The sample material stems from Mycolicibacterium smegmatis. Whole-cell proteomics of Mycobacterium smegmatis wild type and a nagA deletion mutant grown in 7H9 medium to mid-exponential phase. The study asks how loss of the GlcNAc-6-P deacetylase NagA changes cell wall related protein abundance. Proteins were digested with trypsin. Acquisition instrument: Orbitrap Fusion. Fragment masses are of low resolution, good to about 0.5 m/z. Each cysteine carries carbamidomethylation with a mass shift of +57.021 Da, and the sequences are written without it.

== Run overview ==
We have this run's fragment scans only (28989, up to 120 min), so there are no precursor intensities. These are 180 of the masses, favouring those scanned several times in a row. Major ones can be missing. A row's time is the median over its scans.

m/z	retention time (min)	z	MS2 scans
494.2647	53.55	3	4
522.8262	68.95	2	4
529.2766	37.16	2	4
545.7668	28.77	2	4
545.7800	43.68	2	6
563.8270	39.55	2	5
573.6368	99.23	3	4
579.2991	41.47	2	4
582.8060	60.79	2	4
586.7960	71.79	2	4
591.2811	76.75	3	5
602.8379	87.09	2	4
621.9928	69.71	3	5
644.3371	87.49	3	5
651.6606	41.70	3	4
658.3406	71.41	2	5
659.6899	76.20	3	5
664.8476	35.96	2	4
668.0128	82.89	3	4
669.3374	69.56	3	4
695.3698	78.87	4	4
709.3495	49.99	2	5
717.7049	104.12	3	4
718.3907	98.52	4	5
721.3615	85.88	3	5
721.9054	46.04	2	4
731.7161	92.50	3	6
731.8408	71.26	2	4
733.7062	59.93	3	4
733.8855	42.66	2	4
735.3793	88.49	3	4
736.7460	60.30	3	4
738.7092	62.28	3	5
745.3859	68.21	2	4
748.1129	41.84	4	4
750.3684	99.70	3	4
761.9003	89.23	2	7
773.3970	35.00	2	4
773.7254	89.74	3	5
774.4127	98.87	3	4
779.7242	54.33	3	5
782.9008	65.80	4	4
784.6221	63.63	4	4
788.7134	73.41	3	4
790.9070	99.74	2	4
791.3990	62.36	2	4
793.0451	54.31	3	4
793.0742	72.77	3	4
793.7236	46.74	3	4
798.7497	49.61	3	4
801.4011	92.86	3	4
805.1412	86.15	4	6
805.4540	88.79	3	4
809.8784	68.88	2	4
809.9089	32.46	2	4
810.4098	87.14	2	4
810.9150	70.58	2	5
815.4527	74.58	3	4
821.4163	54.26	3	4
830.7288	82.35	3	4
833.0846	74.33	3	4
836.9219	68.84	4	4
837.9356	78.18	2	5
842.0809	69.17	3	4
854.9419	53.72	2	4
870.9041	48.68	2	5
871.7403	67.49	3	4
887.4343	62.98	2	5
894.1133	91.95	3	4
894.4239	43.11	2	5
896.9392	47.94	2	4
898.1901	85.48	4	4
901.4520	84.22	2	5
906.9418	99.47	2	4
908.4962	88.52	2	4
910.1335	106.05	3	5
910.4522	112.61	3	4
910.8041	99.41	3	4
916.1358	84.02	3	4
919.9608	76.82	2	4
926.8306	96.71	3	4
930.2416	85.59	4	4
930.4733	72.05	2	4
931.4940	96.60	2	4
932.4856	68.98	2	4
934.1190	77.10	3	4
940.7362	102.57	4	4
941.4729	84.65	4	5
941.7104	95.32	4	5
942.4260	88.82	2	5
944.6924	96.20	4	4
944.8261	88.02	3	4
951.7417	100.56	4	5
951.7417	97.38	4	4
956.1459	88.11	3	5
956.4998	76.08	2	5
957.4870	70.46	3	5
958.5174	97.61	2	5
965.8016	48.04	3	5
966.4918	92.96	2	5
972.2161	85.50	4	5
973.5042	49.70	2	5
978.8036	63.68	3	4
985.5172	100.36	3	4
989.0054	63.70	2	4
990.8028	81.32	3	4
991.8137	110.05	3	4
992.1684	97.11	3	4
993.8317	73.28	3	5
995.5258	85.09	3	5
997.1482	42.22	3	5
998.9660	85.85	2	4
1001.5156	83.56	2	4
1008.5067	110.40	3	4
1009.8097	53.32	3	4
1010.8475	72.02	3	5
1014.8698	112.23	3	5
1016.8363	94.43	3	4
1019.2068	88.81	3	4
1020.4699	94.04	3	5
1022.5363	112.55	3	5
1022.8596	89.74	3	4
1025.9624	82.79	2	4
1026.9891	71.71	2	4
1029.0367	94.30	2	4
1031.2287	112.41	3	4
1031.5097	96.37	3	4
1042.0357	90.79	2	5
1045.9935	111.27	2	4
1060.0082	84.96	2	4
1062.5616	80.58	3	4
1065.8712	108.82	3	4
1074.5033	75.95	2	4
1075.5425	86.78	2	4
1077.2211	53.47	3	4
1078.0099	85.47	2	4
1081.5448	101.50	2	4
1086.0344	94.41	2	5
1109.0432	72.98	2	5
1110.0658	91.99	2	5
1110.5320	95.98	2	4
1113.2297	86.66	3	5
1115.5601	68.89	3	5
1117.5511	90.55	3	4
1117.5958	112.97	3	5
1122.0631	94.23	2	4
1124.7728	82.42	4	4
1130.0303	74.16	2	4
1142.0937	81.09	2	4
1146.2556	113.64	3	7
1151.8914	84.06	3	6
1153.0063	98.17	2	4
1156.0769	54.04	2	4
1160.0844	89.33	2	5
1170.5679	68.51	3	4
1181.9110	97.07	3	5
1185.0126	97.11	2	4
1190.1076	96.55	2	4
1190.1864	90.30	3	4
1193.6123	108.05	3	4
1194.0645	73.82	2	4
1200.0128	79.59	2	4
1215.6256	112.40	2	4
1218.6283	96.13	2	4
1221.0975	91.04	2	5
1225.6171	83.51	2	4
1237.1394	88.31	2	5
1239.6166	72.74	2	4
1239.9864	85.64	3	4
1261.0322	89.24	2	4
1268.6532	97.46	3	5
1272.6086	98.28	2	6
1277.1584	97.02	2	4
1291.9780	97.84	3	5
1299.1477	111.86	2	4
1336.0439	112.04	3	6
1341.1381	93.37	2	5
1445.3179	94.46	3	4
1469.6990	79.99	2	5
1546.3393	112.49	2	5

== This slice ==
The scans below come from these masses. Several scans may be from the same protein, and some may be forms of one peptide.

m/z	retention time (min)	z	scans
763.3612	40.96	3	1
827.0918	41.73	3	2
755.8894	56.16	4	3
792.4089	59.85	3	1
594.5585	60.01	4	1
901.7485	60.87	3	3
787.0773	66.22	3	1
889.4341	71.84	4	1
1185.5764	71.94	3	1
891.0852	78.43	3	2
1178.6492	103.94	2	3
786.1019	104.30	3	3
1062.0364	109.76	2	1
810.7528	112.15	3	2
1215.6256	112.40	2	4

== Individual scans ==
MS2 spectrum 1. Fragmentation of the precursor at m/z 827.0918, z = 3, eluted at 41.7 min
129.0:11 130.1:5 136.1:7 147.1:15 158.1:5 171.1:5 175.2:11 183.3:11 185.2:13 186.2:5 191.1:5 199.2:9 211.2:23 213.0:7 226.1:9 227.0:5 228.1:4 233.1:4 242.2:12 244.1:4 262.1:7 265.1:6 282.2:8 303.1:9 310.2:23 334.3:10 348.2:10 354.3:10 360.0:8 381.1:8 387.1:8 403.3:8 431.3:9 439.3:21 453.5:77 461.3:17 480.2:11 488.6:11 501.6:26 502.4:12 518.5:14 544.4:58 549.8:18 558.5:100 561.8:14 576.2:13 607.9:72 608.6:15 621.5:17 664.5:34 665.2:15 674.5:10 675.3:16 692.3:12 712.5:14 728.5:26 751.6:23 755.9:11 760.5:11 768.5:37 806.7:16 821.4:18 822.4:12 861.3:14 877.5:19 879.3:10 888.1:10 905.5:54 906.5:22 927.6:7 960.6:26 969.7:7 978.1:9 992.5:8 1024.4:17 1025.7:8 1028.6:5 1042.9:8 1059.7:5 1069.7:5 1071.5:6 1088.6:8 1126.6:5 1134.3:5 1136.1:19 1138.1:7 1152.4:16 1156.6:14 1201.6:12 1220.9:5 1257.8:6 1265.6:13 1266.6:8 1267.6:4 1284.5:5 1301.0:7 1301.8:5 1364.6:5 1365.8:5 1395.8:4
Top candidate: RILAEANHPLVIQAETM(ox)DAGADK (99%)
Protein: Succinate--CoA ligase [ADP-forming] subunit beta (sucC, A0R3M4)
Fragment matches: 147.1 [y1] | 242.2 [a2] | 244.1 [y2-18] | 262.1 [y2] | 453.5 [b8^2+] | 461.3 [y5] | 558.5 [b10^2+] | 576.2 [y6] | 607.9 [b11^2+] | 664.5 [b12^2+] | 728.5 [b13^2+] | 768.5 [b7] | 821.4 [p-18^3+] | 877.5 [a8] | 879.3 [b16^2+] | 905.5 [b8] | 906.5 [b8 isotope] | 1024.4 [y10] | 1152.4 [y11] | 1265.6 [y12] | 1266.6 [y12 isotope] | 1364.6 [y13]

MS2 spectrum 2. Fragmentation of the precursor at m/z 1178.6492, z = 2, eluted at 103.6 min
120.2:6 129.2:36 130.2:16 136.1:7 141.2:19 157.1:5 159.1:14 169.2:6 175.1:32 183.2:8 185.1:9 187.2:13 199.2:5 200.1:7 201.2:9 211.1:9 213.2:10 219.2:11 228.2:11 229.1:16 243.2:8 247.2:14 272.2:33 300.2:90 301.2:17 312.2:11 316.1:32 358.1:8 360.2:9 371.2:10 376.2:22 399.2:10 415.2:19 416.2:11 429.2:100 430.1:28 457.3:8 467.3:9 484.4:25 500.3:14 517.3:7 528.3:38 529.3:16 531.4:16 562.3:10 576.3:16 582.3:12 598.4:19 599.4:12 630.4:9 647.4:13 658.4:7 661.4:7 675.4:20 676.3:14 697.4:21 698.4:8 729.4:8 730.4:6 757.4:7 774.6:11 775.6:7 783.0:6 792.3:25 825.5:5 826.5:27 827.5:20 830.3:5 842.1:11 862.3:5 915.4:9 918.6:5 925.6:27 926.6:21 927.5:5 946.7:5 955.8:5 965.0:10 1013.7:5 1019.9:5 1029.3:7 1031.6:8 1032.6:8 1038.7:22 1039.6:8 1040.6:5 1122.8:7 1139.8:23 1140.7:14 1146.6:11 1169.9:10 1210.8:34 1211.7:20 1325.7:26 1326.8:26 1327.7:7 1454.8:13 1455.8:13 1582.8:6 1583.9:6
Top candidate: LWEVFVKEDATLVEVNPLVR (99%)
Protein: Succinate--CoA ligase [ADP-forming] subunit beta (sucC, A0R3M4)
Fragment matches: 120.2 [imm F] | 157.1 [y1-18] | 159.1 [imm W] | 175.1 [y1] | 272.2 [a2] | 300.2 [b2] | 429.2 [b3] | 430.1 [b3 isotope] | 467.3 [y4-17] | 484.4 [y4] | 500.3 [a4] | 528.3 [b4] | 529.3 [b4 isotope] | 598.4 [y5] | 647.4 [a5] | 658.4 [b5-17] | 675.4 [b5] | 697.4 [y6] | 698.4 [y6 isotope] | 783.0 [y14-18^2+] | 826.5 [y7] | 925.6 [y8] | 1013.7 [b8-18] | 1029.3 [y18^2+] | 1031.6 [b8] | 1038.7 [y9] | 1039.6 [y9 isotope] | 1139.8 [y10] | 1140.7 [y10 isotope] | 1146.6 [b9] | 1169.9 [p-18^2+] | 1210.8 [y11] | 1211.7 [y11 isotope] | 1325.7 [y12] | 1326.8 [y12 isotope] | 1454.8 [y13] | 1455.8 [y13 isotope] | 1582.8 [y14] | 1583.9 [y14 isotope]

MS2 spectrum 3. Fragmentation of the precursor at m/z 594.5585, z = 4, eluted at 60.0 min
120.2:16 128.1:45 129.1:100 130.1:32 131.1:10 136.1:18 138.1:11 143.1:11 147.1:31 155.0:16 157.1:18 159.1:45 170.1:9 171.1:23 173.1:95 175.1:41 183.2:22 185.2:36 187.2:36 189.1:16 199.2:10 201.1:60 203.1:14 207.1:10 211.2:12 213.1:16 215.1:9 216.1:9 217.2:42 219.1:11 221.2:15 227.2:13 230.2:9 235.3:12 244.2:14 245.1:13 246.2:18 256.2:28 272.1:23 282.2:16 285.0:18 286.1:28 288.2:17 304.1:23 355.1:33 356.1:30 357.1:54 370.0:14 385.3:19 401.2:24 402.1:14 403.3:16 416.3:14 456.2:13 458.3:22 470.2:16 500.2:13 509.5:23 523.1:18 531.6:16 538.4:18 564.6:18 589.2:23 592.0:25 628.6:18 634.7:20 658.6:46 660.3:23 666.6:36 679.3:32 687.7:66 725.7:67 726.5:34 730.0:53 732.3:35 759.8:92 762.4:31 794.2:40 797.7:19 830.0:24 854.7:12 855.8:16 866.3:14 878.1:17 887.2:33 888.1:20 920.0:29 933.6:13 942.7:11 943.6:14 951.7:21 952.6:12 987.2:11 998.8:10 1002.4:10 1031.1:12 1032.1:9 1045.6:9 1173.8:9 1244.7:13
Top candidate: VTDSAEDAKTIAEEIGRPVM(ox)VK (99%)
Protein: Succinate--CoA ligase [ADP-forming] subunit beta (sucC, A0R3M4)
Fragment matches: 129.1 [y1-18] | 147.1 [y1] | 173.1 [a2] | 183.2 [b2-18] | 201.1 [b2] | 246.2 [y2] | 288.2 [a3] | 403.3 [b4] | 456.2 [b5-18] | 589.2 [y5] | 658.6 [y18^3+] | 666.6 [b13^2+] | 679.3 [y12^2+] | 687.7 [y19^3+] | 725.7 [y20^3+] | 730.0 [y13^2+] | 794.2 [y14^2+] | 887.2 [y16^2+] | 942.7 [b18^2+ or y17-18^2+] | 951.7 [y17^2+] | 987.2 [y18^2+] | 1173.8 [y10] | 1244.7 [y11]

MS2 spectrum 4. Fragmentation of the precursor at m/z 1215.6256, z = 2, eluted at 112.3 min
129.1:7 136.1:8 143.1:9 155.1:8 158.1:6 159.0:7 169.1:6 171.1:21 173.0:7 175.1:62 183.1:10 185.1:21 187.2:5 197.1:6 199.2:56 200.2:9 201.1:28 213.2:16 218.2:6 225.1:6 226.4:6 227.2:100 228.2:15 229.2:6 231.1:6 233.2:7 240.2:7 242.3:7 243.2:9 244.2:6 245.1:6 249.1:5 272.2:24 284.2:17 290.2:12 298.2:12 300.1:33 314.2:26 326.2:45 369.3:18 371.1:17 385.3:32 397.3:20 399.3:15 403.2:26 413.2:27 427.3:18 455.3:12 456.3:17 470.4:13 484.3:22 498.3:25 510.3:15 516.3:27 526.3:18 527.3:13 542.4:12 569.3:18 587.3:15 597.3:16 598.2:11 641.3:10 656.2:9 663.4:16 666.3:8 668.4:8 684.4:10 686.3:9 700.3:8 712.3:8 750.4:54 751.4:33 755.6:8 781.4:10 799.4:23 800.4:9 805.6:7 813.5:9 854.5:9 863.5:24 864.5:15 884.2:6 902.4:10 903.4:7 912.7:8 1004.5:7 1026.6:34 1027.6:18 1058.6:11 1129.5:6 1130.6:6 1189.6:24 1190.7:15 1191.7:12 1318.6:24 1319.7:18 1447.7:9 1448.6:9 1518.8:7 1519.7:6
Top candidate: LLVAEASDIAEEYYISFLLDR (99%)
Protein: Succinate--CoA ligase [ADP-forming] subunit beta (sucC, A0R3M4)
Fragment matches: 136.1 [imm Y] | 158.1 [y1-17] | 175.1 [y1] | 199.2 [a2] | 227.2 [b2] | 272.2 [y2-18] | 290.2 [y2] | 298.2 [a3] | 326.2 [b3] | 369.3 [a4] | 385.3 [y3-18] | 397.3 [b4] | 403.2 [y3] | 498.3 [a5 or y4-18] | 516.3 [y4] | 526.3 [b5] | 569.3 [a6] | 597.3 [b6] | 663.4 [y5] | 666.3 [b7-18] | 684.4 [b7] | 750.4 [y6] | 751.4 [y6 isotope] | 781.4 [b8-18] | 799.4 [b8] | 800.4 [b8 isotope] | 863.5 [y7] | 864.5 [y7 isotope] | 1026.6 [y8] | 1027.6 [y8 isotope] | 1189.6 [y9] | 1190.7 [y9 isotope] | 1318.6 [y10] | 1319.7 [y10 isotope] | 1447.7 [y11] | 1448.6 [y11 isotope] | 1518.8 [y12] | 1519.7 [y12 isotope]

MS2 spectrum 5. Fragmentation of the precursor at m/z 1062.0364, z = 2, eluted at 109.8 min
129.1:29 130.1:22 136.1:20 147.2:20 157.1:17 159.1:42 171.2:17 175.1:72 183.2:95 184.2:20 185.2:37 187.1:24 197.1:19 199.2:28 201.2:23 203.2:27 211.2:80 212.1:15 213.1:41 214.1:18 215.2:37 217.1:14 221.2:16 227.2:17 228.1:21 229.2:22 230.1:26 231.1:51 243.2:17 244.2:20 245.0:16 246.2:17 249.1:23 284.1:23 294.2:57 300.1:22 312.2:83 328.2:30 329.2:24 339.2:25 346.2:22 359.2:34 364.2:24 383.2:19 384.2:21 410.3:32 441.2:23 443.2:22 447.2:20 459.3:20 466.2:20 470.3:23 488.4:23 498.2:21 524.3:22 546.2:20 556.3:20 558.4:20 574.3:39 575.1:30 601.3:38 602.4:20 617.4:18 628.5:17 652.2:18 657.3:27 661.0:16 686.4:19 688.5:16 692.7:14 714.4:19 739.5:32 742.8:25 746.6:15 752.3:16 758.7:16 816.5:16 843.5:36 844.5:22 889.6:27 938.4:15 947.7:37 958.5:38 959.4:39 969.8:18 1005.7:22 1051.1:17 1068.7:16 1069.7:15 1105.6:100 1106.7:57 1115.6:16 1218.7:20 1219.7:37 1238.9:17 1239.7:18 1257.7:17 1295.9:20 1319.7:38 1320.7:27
Top candidate: TEPLTFDTLFDEINQLAR (99%)
Protein: ABC Fe3+-siderophores transporter, periplasmic binding protein (MSMEG_4561, A0R0Z4)
Fragment matches: 157.1 [y1-18] | 175.1 [y1] | 203.2 [a2] | 213.1 [b2-18] | 228.1 [y2-18] | 229.2 [y2-17] | 231.1 [b2] | 246.2 [y2] | 300.1 [a3] | 328.2 [b3] | 359.2 [y3] | 441.2 [b4] | 470.3 [y4-17] | 524.3 [b5-18] | 601.3 [y5] | 714.4 [y6] | 843.5 [y7] | 844.5 [y7 isotope] | 958.5 [y8] | 1105.6 [y9] | 1106.7 [y9 isotope] | 1218.7 [y10] | 1319.7 [y11] | 1320.7 [y11 isotope]

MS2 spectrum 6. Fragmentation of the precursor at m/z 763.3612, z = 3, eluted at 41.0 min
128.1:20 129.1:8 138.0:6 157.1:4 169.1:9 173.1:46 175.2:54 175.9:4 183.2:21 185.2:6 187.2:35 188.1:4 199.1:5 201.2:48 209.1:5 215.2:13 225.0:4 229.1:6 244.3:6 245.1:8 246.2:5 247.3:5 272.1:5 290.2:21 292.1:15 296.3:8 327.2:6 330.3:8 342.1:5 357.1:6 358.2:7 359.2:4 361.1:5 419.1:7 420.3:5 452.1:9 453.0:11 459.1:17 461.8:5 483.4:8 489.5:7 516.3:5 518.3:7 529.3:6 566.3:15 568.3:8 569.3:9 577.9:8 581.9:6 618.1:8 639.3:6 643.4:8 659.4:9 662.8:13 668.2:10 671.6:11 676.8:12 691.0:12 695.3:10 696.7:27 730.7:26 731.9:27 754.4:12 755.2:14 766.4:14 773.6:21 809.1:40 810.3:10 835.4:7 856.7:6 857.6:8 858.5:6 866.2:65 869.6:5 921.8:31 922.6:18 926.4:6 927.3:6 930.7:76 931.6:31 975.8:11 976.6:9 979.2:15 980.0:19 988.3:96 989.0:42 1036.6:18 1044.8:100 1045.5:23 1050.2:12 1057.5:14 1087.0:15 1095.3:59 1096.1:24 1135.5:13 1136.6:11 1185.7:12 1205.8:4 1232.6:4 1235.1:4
Top candidate: VTLDENAGFRQPGHAEFEDR (99%)
Protein: Succinate--CoA ligase [ADP-forming] subunit beta (sucC, A0R3M4)
Fragment matches: 173.1 [a2] | 175.2 [y1] | 183.2 [b2-18] | 201.2 [b2] | 272.1 [y2-18] | 290.2 [y2] | 296.3 [b3-18] | 419.1 [y3] | 529.3 [y9^2+] | 566.3 [y4] | 659.4 [y17^3+] | 671.6 [y11^2+] | 695.3 [y5] | 730.7 [y19^3+] | 766.4 [y6] | 773.6 [y13^2+] | 809.1 [y14^2+] | 866.2 [y15^2+] | 930.7 [y16^2+] | 979.2 [y17-18^2+] | 988.3 [y17^2+] | 1044.8 [y18^2+] | 1057.5 [y9] | 1095.3 [y19^2+] | 1185.7 [y10]

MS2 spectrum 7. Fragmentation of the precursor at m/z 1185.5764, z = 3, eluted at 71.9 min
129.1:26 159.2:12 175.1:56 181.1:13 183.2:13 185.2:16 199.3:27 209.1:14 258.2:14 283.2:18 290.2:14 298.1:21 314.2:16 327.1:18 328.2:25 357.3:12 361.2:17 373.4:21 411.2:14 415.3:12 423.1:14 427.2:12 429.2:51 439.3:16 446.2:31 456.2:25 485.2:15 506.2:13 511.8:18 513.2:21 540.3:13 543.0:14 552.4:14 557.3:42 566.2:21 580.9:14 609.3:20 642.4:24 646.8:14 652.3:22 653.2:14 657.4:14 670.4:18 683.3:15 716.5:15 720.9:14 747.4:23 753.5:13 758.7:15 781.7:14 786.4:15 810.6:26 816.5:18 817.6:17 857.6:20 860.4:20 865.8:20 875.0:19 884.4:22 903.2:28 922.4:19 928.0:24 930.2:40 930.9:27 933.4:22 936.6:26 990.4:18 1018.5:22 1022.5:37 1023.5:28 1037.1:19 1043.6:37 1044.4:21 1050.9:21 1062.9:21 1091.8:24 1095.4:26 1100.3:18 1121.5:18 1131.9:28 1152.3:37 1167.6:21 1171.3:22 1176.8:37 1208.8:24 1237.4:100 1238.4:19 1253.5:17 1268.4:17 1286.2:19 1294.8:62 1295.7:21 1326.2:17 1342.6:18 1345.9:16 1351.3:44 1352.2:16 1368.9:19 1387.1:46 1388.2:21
Compared with scan 6, this peptide measures about 1266.65 Da heavier. The peaks in common include that scan's y1, y2, y4, y16^2+ and y19^2+.
Top candidate: TPDDQILALDGKVTLDENAGFRQPGHAEFEDR (99%)
Protein: Succinate--CoA ligase [ADP-forming] subunit beta (sucC, A0R3M4)
Fragment matches: 175.1 [y1] | 181.1 [b2-18] | 290.2 [y2] | 314.2 [b3] | 411.2 [b4-18] | 429.2 [b4] | 557.3 [b5] | 566.2 [y4] | 652.3 [b6-18] | 670.4 [b6] | 903.2 [y7] | 930.2 [y16^2+] | 1095.4 [y19^2+] | 1121.5 [b11-18] | 1152.3 [y31^3+] | 1176.8 [b22-18^2+] | 1208.8 [y21^2+] | 1237.4 [y22^2+] | 1294.8 [y23^2+] | 1351.3 [y24^2+] | 1387.1 [y25^2+]

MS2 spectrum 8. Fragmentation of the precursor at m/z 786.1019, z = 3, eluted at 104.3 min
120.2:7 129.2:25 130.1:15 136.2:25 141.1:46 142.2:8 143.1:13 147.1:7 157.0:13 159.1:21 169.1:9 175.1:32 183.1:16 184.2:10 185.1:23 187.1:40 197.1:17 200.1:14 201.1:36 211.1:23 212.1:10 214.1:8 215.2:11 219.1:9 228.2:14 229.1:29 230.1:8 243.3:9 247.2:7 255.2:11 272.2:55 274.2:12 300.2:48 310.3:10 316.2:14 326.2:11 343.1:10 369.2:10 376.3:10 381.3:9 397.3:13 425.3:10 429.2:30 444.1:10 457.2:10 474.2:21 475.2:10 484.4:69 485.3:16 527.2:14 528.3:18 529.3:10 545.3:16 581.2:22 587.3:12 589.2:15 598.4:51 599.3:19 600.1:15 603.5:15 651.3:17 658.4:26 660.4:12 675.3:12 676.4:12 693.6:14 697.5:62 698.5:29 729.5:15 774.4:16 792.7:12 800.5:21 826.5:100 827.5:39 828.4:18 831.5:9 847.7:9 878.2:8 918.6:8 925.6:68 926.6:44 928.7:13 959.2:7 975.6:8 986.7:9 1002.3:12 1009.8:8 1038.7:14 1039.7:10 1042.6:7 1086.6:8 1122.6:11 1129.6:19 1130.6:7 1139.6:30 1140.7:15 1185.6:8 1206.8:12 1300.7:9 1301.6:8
The same neutral mass as scan 2, in a different charge state. Recurring here: scan 2's y1, y4, y5, y6, y7, y8, y9 and y10.
Top candidate: LWEVFVKEDATLVEVNPLVR (99%)
Protein: Succinate--CoA ligase [ADP-forming] subunit beta (sucC, A0R3M4)
Fragment matches: 120.2 [imm F] | 159.1 [imm W] | 175.1 [y1] | 272.2 [a2] | 274.2 [y2] | 300.2 [b2] | 429.2 [b3] | 484.4 [y4] | 485.3 [y4 isotope] | 528.3 [b4] | 598.4 [y5] | 599.3 [y5 isotope] | 697.5 [y6] | 698.5 [y6 isotope] | 774.4 [b6] | 826.5 [y7] | 827.5 [y7 isotope] | 925.6 [y8] | 926.6 [y8 isotope] | 1038.7 [y9] | 1039.7 [y9 isotope] | 1122.6 [y19^2+ or y10-17] | 1129.6 [b9-17] | 1130.6 [b9-17 isotope] | 1139.6 [y10] | 1140.7 [y10 isotope] | 1300.7 [b11-18] | 1301.6 [b11-18 isotope]

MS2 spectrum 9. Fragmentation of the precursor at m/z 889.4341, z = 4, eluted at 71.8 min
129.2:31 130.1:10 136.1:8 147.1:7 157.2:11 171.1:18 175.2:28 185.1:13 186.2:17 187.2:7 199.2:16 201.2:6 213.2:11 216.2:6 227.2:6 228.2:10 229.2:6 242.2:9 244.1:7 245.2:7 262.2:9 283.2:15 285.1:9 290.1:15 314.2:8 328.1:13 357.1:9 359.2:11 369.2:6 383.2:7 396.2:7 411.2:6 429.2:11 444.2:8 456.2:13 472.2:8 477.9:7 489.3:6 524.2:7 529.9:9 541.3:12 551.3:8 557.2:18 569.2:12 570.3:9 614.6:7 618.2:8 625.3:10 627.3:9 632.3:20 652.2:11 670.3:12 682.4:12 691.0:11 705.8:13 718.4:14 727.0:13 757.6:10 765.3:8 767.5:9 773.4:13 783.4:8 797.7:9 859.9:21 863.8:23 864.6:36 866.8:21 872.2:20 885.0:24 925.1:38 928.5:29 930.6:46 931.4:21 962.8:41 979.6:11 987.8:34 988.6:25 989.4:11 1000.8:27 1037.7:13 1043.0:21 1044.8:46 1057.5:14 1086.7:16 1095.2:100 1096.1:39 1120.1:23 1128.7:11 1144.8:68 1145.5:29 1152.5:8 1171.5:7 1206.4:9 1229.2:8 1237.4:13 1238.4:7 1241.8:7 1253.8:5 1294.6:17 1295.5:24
The same neutral mass as scan 7, at another charge and at about the same time. The peaks in common include scan 7's b5, b6, y1, y2, y16^2+, y19^2+, y22^2+ and y23^2+.
Top candidate: TPDDQILALDGKVTLDENAGFRQPGHAEFEDR (99%)
Protein: Succinate--CoA ligase [ADP-forming] subunit beta (sucC, A0R3M4)
Fragment matches: 171.1 [a2] | 175.2 [y1] | 199.2 [b2] | 290.1 [y2] | 314.2 [b3] | 411.2 [b4-18] | 429.2 [b4] | 557.2 [b5] | 652.2 [b6-18] | 670.3 [b6] | 765.3 [b7-18] | 773.4 [y13^2+] | 783.4 [b7] | 925.1 [y25^3+] | 930.6 [y16^2+] | 962.8 [y26^3+] | 987.8 [y17^2+] | 1044.8 [y18^2+] | 1057.5 [y9] | 1095.2 [y19^2+] | 1144.8 [y20^2+] | 1237.4 [y22^2+] | 1294.6 [y23^2+]

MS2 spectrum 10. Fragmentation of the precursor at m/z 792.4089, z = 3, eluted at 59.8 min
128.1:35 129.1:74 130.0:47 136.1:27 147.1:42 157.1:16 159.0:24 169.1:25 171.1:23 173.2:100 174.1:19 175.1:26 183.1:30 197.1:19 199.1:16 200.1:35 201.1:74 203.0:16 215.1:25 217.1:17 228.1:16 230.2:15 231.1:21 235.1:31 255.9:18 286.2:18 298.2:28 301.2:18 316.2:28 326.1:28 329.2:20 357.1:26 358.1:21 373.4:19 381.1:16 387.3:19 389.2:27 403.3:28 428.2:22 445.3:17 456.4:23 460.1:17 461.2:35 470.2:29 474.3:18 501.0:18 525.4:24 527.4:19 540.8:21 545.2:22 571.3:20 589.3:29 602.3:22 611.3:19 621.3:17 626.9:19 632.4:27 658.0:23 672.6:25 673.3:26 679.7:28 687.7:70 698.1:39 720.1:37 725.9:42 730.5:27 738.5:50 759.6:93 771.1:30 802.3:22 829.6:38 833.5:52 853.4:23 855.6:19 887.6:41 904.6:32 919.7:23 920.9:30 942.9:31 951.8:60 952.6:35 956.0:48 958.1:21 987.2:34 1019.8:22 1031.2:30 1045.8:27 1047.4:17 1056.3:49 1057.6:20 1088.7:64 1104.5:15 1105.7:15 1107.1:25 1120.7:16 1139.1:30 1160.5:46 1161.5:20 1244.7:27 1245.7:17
Same neutral mass as scan 3, in a different charge state and at about the same time. The peaks in common include scan 3's y1, y5, y11, y12^2+, y17^2+, y18^2+, y19^3+ and y20^3+.
Top candidate: VTDSAEDAKTIAEEIGRPVM(ox)VK (99%)
Protein: Succinate--CoA ligase [ADP-forming] subunit beta (sucC, A0R3M4)
Fragment matches: 129.1 [y1-18] | 147.1 [y1] | 173.2 [a2] | 183.1 [b2-18] | 201.1 [b2] | 298.2 [b3-18] | 316.2 [b3] | 373.4 [y6^2+] | 403.3 [b4] | 474.3 [b5 or y4-18] | 589.3 [y5] | 679.7 [y12^2+] | 687.7 [y19^3+] | 725.9 [y20^3+] | 759.6 [y21^3+] | 802.3 [y7] | 829.6 [y15^2+] | 942.9 [b18^2+] | 951.8 [y17^2+] | 987.2 [y18^2+] | 1244.7 [y11] | 1245.7 [y11 isotope]

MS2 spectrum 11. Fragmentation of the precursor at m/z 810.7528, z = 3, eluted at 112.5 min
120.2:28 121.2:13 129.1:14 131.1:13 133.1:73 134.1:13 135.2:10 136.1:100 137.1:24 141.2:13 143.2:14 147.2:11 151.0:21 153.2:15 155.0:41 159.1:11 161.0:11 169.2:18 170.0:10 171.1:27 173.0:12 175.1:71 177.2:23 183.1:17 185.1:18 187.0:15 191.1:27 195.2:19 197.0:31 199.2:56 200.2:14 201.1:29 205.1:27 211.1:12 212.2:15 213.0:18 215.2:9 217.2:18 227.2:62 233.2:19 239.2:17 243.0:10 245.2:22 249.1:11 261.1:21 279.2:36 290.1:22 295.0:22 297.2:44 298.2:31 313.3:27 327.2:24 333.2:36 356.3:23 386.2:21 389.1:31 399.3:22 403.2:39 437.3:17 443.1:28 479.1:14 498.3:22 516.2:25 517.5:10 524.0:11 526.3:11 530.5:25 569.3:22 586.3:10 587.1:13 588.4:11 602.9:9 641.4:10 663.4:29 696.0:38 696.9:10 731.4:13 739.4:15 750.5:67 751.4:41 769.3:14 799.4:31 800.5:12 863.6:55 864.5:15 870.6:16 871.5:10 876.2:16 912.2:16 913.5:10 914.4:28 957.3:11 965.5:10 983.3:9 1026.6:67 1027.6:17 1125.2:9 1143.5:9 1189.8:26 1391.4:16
The same neutral mass as scan 4, in a different charge state and at about the same time. Shared peaks include scan 4's y1, y2, y3, y4, y5, y6, y7 and y8.
Top candidate: LLVAEASDIAEEYYISFLLDR (99%)
Protein: Succinate--CoA ligase [ADP-forming] subunit beta (sucC, A0R3M4)
Fragment matches: 120.2 [imm F] | 136.1 [imm Y] | 175.1 [y1] | 199.2 [a2] | 227.2 [b2] | 290.1 [y2] | 386.2 [y3-17] | 403.2 [y3] | 516.2 [y4] | 526.3 [b5] | 663.4 [y5] | 750.5 [y6] | 751.4 [y6 isotope] | 799.4 [b8] | 800.5 [b8 isotope] | 863.6 [y7] | 864.5 [y7 isotope] | 1026.6 [y8] | 1027.6 [y8 isotope]

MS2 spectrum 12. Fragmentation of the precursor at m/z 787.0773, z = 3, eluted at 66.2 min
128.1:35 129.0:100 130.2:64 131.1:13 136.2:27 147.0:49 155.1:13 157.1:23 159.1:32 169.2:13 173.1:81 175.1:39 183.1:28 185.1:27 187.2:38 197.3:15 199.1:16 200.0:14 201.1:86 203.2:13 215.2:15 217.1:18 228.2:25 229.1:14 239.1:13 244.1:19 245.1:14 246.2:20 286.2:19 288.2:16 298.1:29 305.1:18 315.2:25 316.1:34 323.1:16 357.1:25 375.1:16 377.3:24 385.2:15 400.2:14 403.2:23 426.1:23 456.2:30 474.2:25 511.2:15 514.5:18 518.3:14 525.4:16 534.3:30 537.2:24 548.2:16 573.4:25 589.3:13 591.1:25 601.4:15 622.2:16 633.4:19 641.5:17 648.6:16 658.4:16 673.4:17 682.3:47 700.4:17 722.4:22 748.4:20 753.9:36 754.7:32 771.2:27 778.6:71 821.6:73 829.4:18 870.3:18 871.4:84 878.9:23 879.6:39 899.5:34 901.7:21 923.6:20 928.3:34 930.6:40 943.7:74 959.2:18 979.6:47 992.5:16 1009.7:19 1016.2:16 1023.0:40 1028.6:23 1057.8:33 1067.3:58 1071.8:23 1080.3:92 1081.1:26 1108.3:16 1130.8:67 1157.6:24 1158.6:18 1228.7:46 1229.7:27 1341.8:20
Relative to scan 10, this peptide measures about 15.99 Da lighter. The peaks in common include scan 10's b2, b3, b4 and y1. Moved by the same mass, divided by the ion's charge: that scan's y5 to 573.4, y11 to 1228.7, y15^2+ to 821.6, y17^2+ to 943.7, y19^3+ to 682.3.
Top candidate: VTDSAEDAKTIAEEIGRPVMVK (99%)
Protein: Succinate--CoA ligase [ADP-forming] subunit beta (sucC, A0R3M4)
Fragment matches: 129.0 [y1-18] | 147.0 [y1] | 173.1 [a2] | 183.1 [b2-18] | 201.1 [b2] | 228.2 [y2-18] | 246.2 [y2] | 288.2 [a3] | 298.1 [b3-18] | 316.1 [b3] | 375.1 [a4] | 377.3 [y3] | 385.2 [b4-18] | 403.2 [b4] | 456.2 [b5-18] | 474.2 [b5] | 573.4 [y5] | 682.3 [y19^3+] | 778.6 [b15-18^2+] | 821.6 [y15^2+] | 878.9 [y16^2+] | 899.5 [y8] | 943.7 [y17^2+] | 1023.0 [y19^2+] | 1028.6 [y9] | 1057.8 [b20^2+] | 1080.3 [y20^2+] | 1130.8 [y21^2+] | 1157.6 [y10] | 1158.6 [y10 isotope] | 1228.7 [y11] | 1229.7 [y11 isotope] | 1341.8 [y12]

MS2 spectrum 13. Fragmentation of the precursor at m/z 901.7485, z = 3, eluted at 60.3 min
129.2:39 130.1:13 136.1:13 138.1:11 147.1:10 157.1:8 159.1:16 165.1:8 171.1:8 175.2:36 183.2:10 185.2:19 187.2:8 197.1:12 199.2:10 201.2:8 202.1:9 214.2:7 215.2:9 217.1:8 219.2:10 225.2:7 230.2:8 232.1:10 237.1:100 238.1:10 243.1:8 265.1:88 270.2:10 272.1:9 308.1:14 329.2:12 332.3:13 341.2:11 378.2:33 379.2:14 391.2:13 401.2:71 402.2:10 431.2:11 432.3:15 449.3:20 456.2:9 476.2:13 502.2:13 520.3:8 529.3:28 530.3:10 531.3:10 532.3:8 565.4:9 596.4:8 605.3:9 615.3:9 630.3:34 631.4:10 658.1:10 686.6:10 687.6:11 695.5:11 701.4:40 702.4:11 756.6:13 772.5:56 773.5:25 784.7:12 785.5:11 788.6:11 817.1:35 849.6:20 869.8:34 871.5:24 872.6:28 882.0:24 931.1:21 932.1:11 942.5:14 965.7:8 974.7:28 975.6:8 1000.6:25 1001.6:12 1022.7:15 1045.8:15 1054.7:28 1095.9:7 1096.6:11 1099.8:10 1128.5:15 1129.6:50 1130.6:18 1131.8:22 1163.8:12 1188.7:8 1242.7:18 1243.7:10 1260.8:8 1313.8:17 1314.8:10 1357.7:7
Top candidate: TYLAM(ox)CSVEGGM(ox)EIEEVAATKPER (99%)
Protein: Succinate--CoA ligase [ADP-forming] subunit beta (sucC, A0R3M4)
Fragment matches: 136.1 [imm Y] | 175.2 [y1] | 201.2 [y3^2+] | 225.2 [b4^2+] | 237.1 [a2] | 265.1 [b2] | 378.2 [b3] | 401.2 [y3] | 402.2 [y3 isotope] | 449.3 [b4] | 529.3 [y4] | 530.3 [y4 isotope] | 596.4 [b5] | 630.3 [y5] | 631.4 [y5 isotope] | 686.6 [y12^2+] | 701.4 [y6] | 702.4 [y6 isotope] | 772.5 [y7] | 773.5 [y7 isotope] | 788.6 [y14^2+] | 817.1 [y15^2+] | 871.5 [y8] | 931.1 [y17^2+] | 942.5 [b8] | 965.7 [y18-18^2+] | 974.7 [y18^2+] | 1000.6 [y9] | 1001.6 [y9 isotope] | 1054.7 [y19^2+] | 1128.5 [b10] | 1129.6 [y10] | 1130.6 [y10 isotope] | 1163.8 [y21^2+] | 1242.7 [y11] | 1243.7 [y11 isotope]

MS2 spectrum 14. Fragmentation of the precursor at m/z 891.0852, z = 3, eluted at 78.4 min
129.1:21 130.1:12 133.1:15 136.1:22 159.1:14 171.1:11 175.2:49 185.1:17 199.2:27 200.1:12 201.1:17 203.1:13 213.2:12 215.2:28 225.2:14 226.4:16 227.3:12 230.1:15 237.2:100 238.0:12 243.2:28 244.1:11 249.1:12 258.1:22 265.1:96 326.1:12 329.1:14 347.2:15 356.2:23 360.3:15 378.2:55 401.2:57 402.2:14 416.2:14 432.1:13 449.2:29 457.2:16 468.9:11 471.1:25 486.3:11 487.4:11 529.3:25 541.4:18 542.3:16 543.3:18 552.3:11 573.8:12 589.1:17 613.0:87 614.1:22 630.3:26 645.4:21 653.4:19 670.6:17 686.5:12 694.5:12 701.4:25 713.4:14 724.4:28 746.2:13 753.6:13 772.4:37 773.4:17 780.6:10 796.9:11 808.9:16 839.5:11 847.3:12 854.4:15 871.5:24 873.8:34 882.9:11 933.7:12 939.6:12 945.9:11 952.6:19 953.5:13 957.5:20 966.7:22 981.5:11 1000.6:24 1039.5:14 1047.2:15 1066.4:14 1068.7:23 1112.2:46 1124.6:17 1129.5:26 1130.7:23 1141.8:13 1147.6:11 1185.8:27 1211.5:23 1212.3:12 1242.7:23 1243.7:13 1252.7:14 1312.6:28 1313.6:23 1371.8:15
Against scan 13, this peptide measures about 31.99 Da lighter. Shared peaks include scan 13's y5, y6, y7, y8, y9, y10, y11 and y12^2+. Moved by the same mass, divided by the ion's charge: that scan's y21^2+ to 1147.6.
Top candidate: TYLAMCSVEGGMEIEEVAATKPER (99%)
Protein: Succinate--CoA ligase [ADP-forming] subunit beta (sucC, A0R3M4)
Fragment matches: 136.1 [imm Y] | 175.2 [y1] | 237.2 [a2] | 265.1 [b2] | 378.2 [b3] | 401.2 [y3] | 402.2 [y3 isotope] | 449.2 [b4] | 529.3 [y4] | 552.3 [a5] | 630.3 [y5] | 686.5 [y12^2+] | 701.4 [y6] | 772.4 [y7] | 773.4 [y7 isotope] | 780.6 [y14^2+] | 808.9 [y15^2+] | 854.4 [y8-17] | 871.5 [y8] | 873.8 [y16^2+] | 966.7 [y18^2+] | 1000.6 [y9] | 1112.2 [y20^2+] | 1129.5 [y10] | 1130.7 [y10 isotope] | 1147.6 [y21^2+] | 1242.7 [y11] | 1243.7 [y11 isotope] | 1371.8 [y12]

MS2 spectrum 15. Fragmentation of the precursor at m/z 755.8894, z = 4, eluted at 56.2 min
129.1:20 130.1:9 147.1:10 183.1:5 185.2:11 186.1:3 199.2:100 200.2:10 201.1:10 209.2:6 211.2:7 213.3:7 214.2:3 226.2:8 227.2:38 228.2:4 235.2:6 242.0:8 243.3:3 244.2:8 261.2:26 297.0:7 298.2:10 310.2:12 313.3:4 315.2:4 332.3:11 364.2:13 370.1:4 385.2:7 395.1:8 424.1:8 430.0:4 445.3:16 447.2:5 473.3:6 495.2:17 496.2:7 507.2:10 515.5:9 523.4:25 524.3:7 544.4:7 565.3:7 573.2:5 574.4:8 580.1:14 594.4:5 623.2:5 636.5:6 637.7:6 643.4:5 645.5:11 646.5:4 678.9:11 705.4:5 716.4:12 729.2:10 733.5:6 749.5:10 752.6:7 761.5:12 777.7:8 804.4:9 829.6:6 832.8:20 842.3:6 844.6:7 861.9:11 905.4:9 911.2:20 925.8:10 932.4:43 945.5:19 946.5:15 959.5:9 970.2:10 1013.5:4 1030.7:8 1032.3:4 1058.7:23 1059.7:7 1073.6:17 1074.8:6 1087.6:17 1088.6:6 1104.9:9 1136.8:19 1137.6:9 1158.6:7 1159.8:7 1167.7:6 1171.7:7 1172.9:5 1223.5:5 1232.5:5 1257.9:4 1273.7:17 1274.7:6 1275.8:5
Top candidate: ILAEANHPLVIQAETM(ox)DAGADKAAELANK (98%)
Protein: Succinate--CoA ligase [ADP-forming] subunit beta (sucC, A0R3M4)
Fragment matches: 129.1 [y1-18] | 147.1 [y1] | 199.2 [a2] | 209.2 [b2-18] | 227.2 [b2] | 244.2 [y2-17] | 261.2 [y2] | 298.2 [b3] | 315.2 [y3-17] | 332.3 [y3] | 445.3 [y4] | 574.4 [y5] | 580.1 [y12^2+] | 594.4 [b6-18] | 645.5 [y6] | 646.5 [y6 isotope] | 716.4 [y7] | 749.5 [b7] | 761.5 [y15^2+] | 844.6 [y8] | 861.9 [y17^2+] | 925.8 [y18^2+] | 932.4 [y27^3+ or b17^2+] | 959.5 [y9 or b9] | 970.2 [y28^3+] | 1030.7 [y10 or a10] | 1058.7 [b10] | 1059.7 [b10 isotope] | 1087.6 [y11] | 1088.6 [y11 isotope] | 1136.8 [y22^2+] | 1158.6 [y12] | 1171.7 [b11] | 1172.9 [b11 isotope] | 1273.7 [y13] | 1274.7 [y13 isotope]

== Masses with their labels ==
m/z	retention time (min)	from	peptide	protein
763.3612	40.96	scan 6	VTLDENAGFRQPGHAEFEDR	sucC
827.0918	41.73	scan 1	RILAEANHPLVIQAETM(ox)DAGADK	sucC
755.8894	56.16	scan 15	ILAEANHPLVIQAETM(ox)DAGADKAAELANK	sucC
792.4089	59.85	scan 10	VTDSAEDAKTIAEEIGRPVM(ox)VK	sucC
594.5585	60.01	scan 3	VTDSAEDAKTIAEEIGRPVM(ox)VK	sucC
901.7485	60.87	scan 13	TYLAM(ox)CSVEGGM(ox)EIEEVAATKPER	sucC
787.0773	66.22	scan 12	VTDSAEDAKTIAEEIGRPVMVK	sucC
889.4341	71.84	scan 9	TPDDQILALDGKVTLDENAGFRQPGHAEFEDR	sucC
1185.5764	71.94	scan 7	TPDDQILALDGKVTLDENAGFRQPGHAEFEDR	sucC
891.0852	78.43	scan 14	TYLAMCSVEGGMEIEEVAATKPER	sucC
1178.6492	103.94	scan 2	LWEVFVKEDATLVEVNPLVR	sucC
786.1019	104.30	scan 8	LWEVFVKEDATLVEVNPLVR	sucC
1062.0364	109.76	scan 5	TEPLTFDTLFDEINQLAR	ABC Fe3+-siderophores transporter, periplasmic binding protein (A0R0Z4)
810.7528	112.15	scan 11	LLVAEASDIAEEYYISFLLDR	sucC
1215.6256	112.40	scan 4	LLVAEASDIAEEYYISFLLDR	sucC

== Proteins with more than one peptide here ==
- Scans 1, 2, 3, 4, 6, 7, 8, 9, 10, 11, 12, 13, 14 and 15: 8 peptides of Succinate--CoA ligase [ADP-forming] subunit beta (sucC, A0R3M4). These scans cover residues 24-45, 88-108, 112-135, 176-227 and 358-387 of its 387 residues.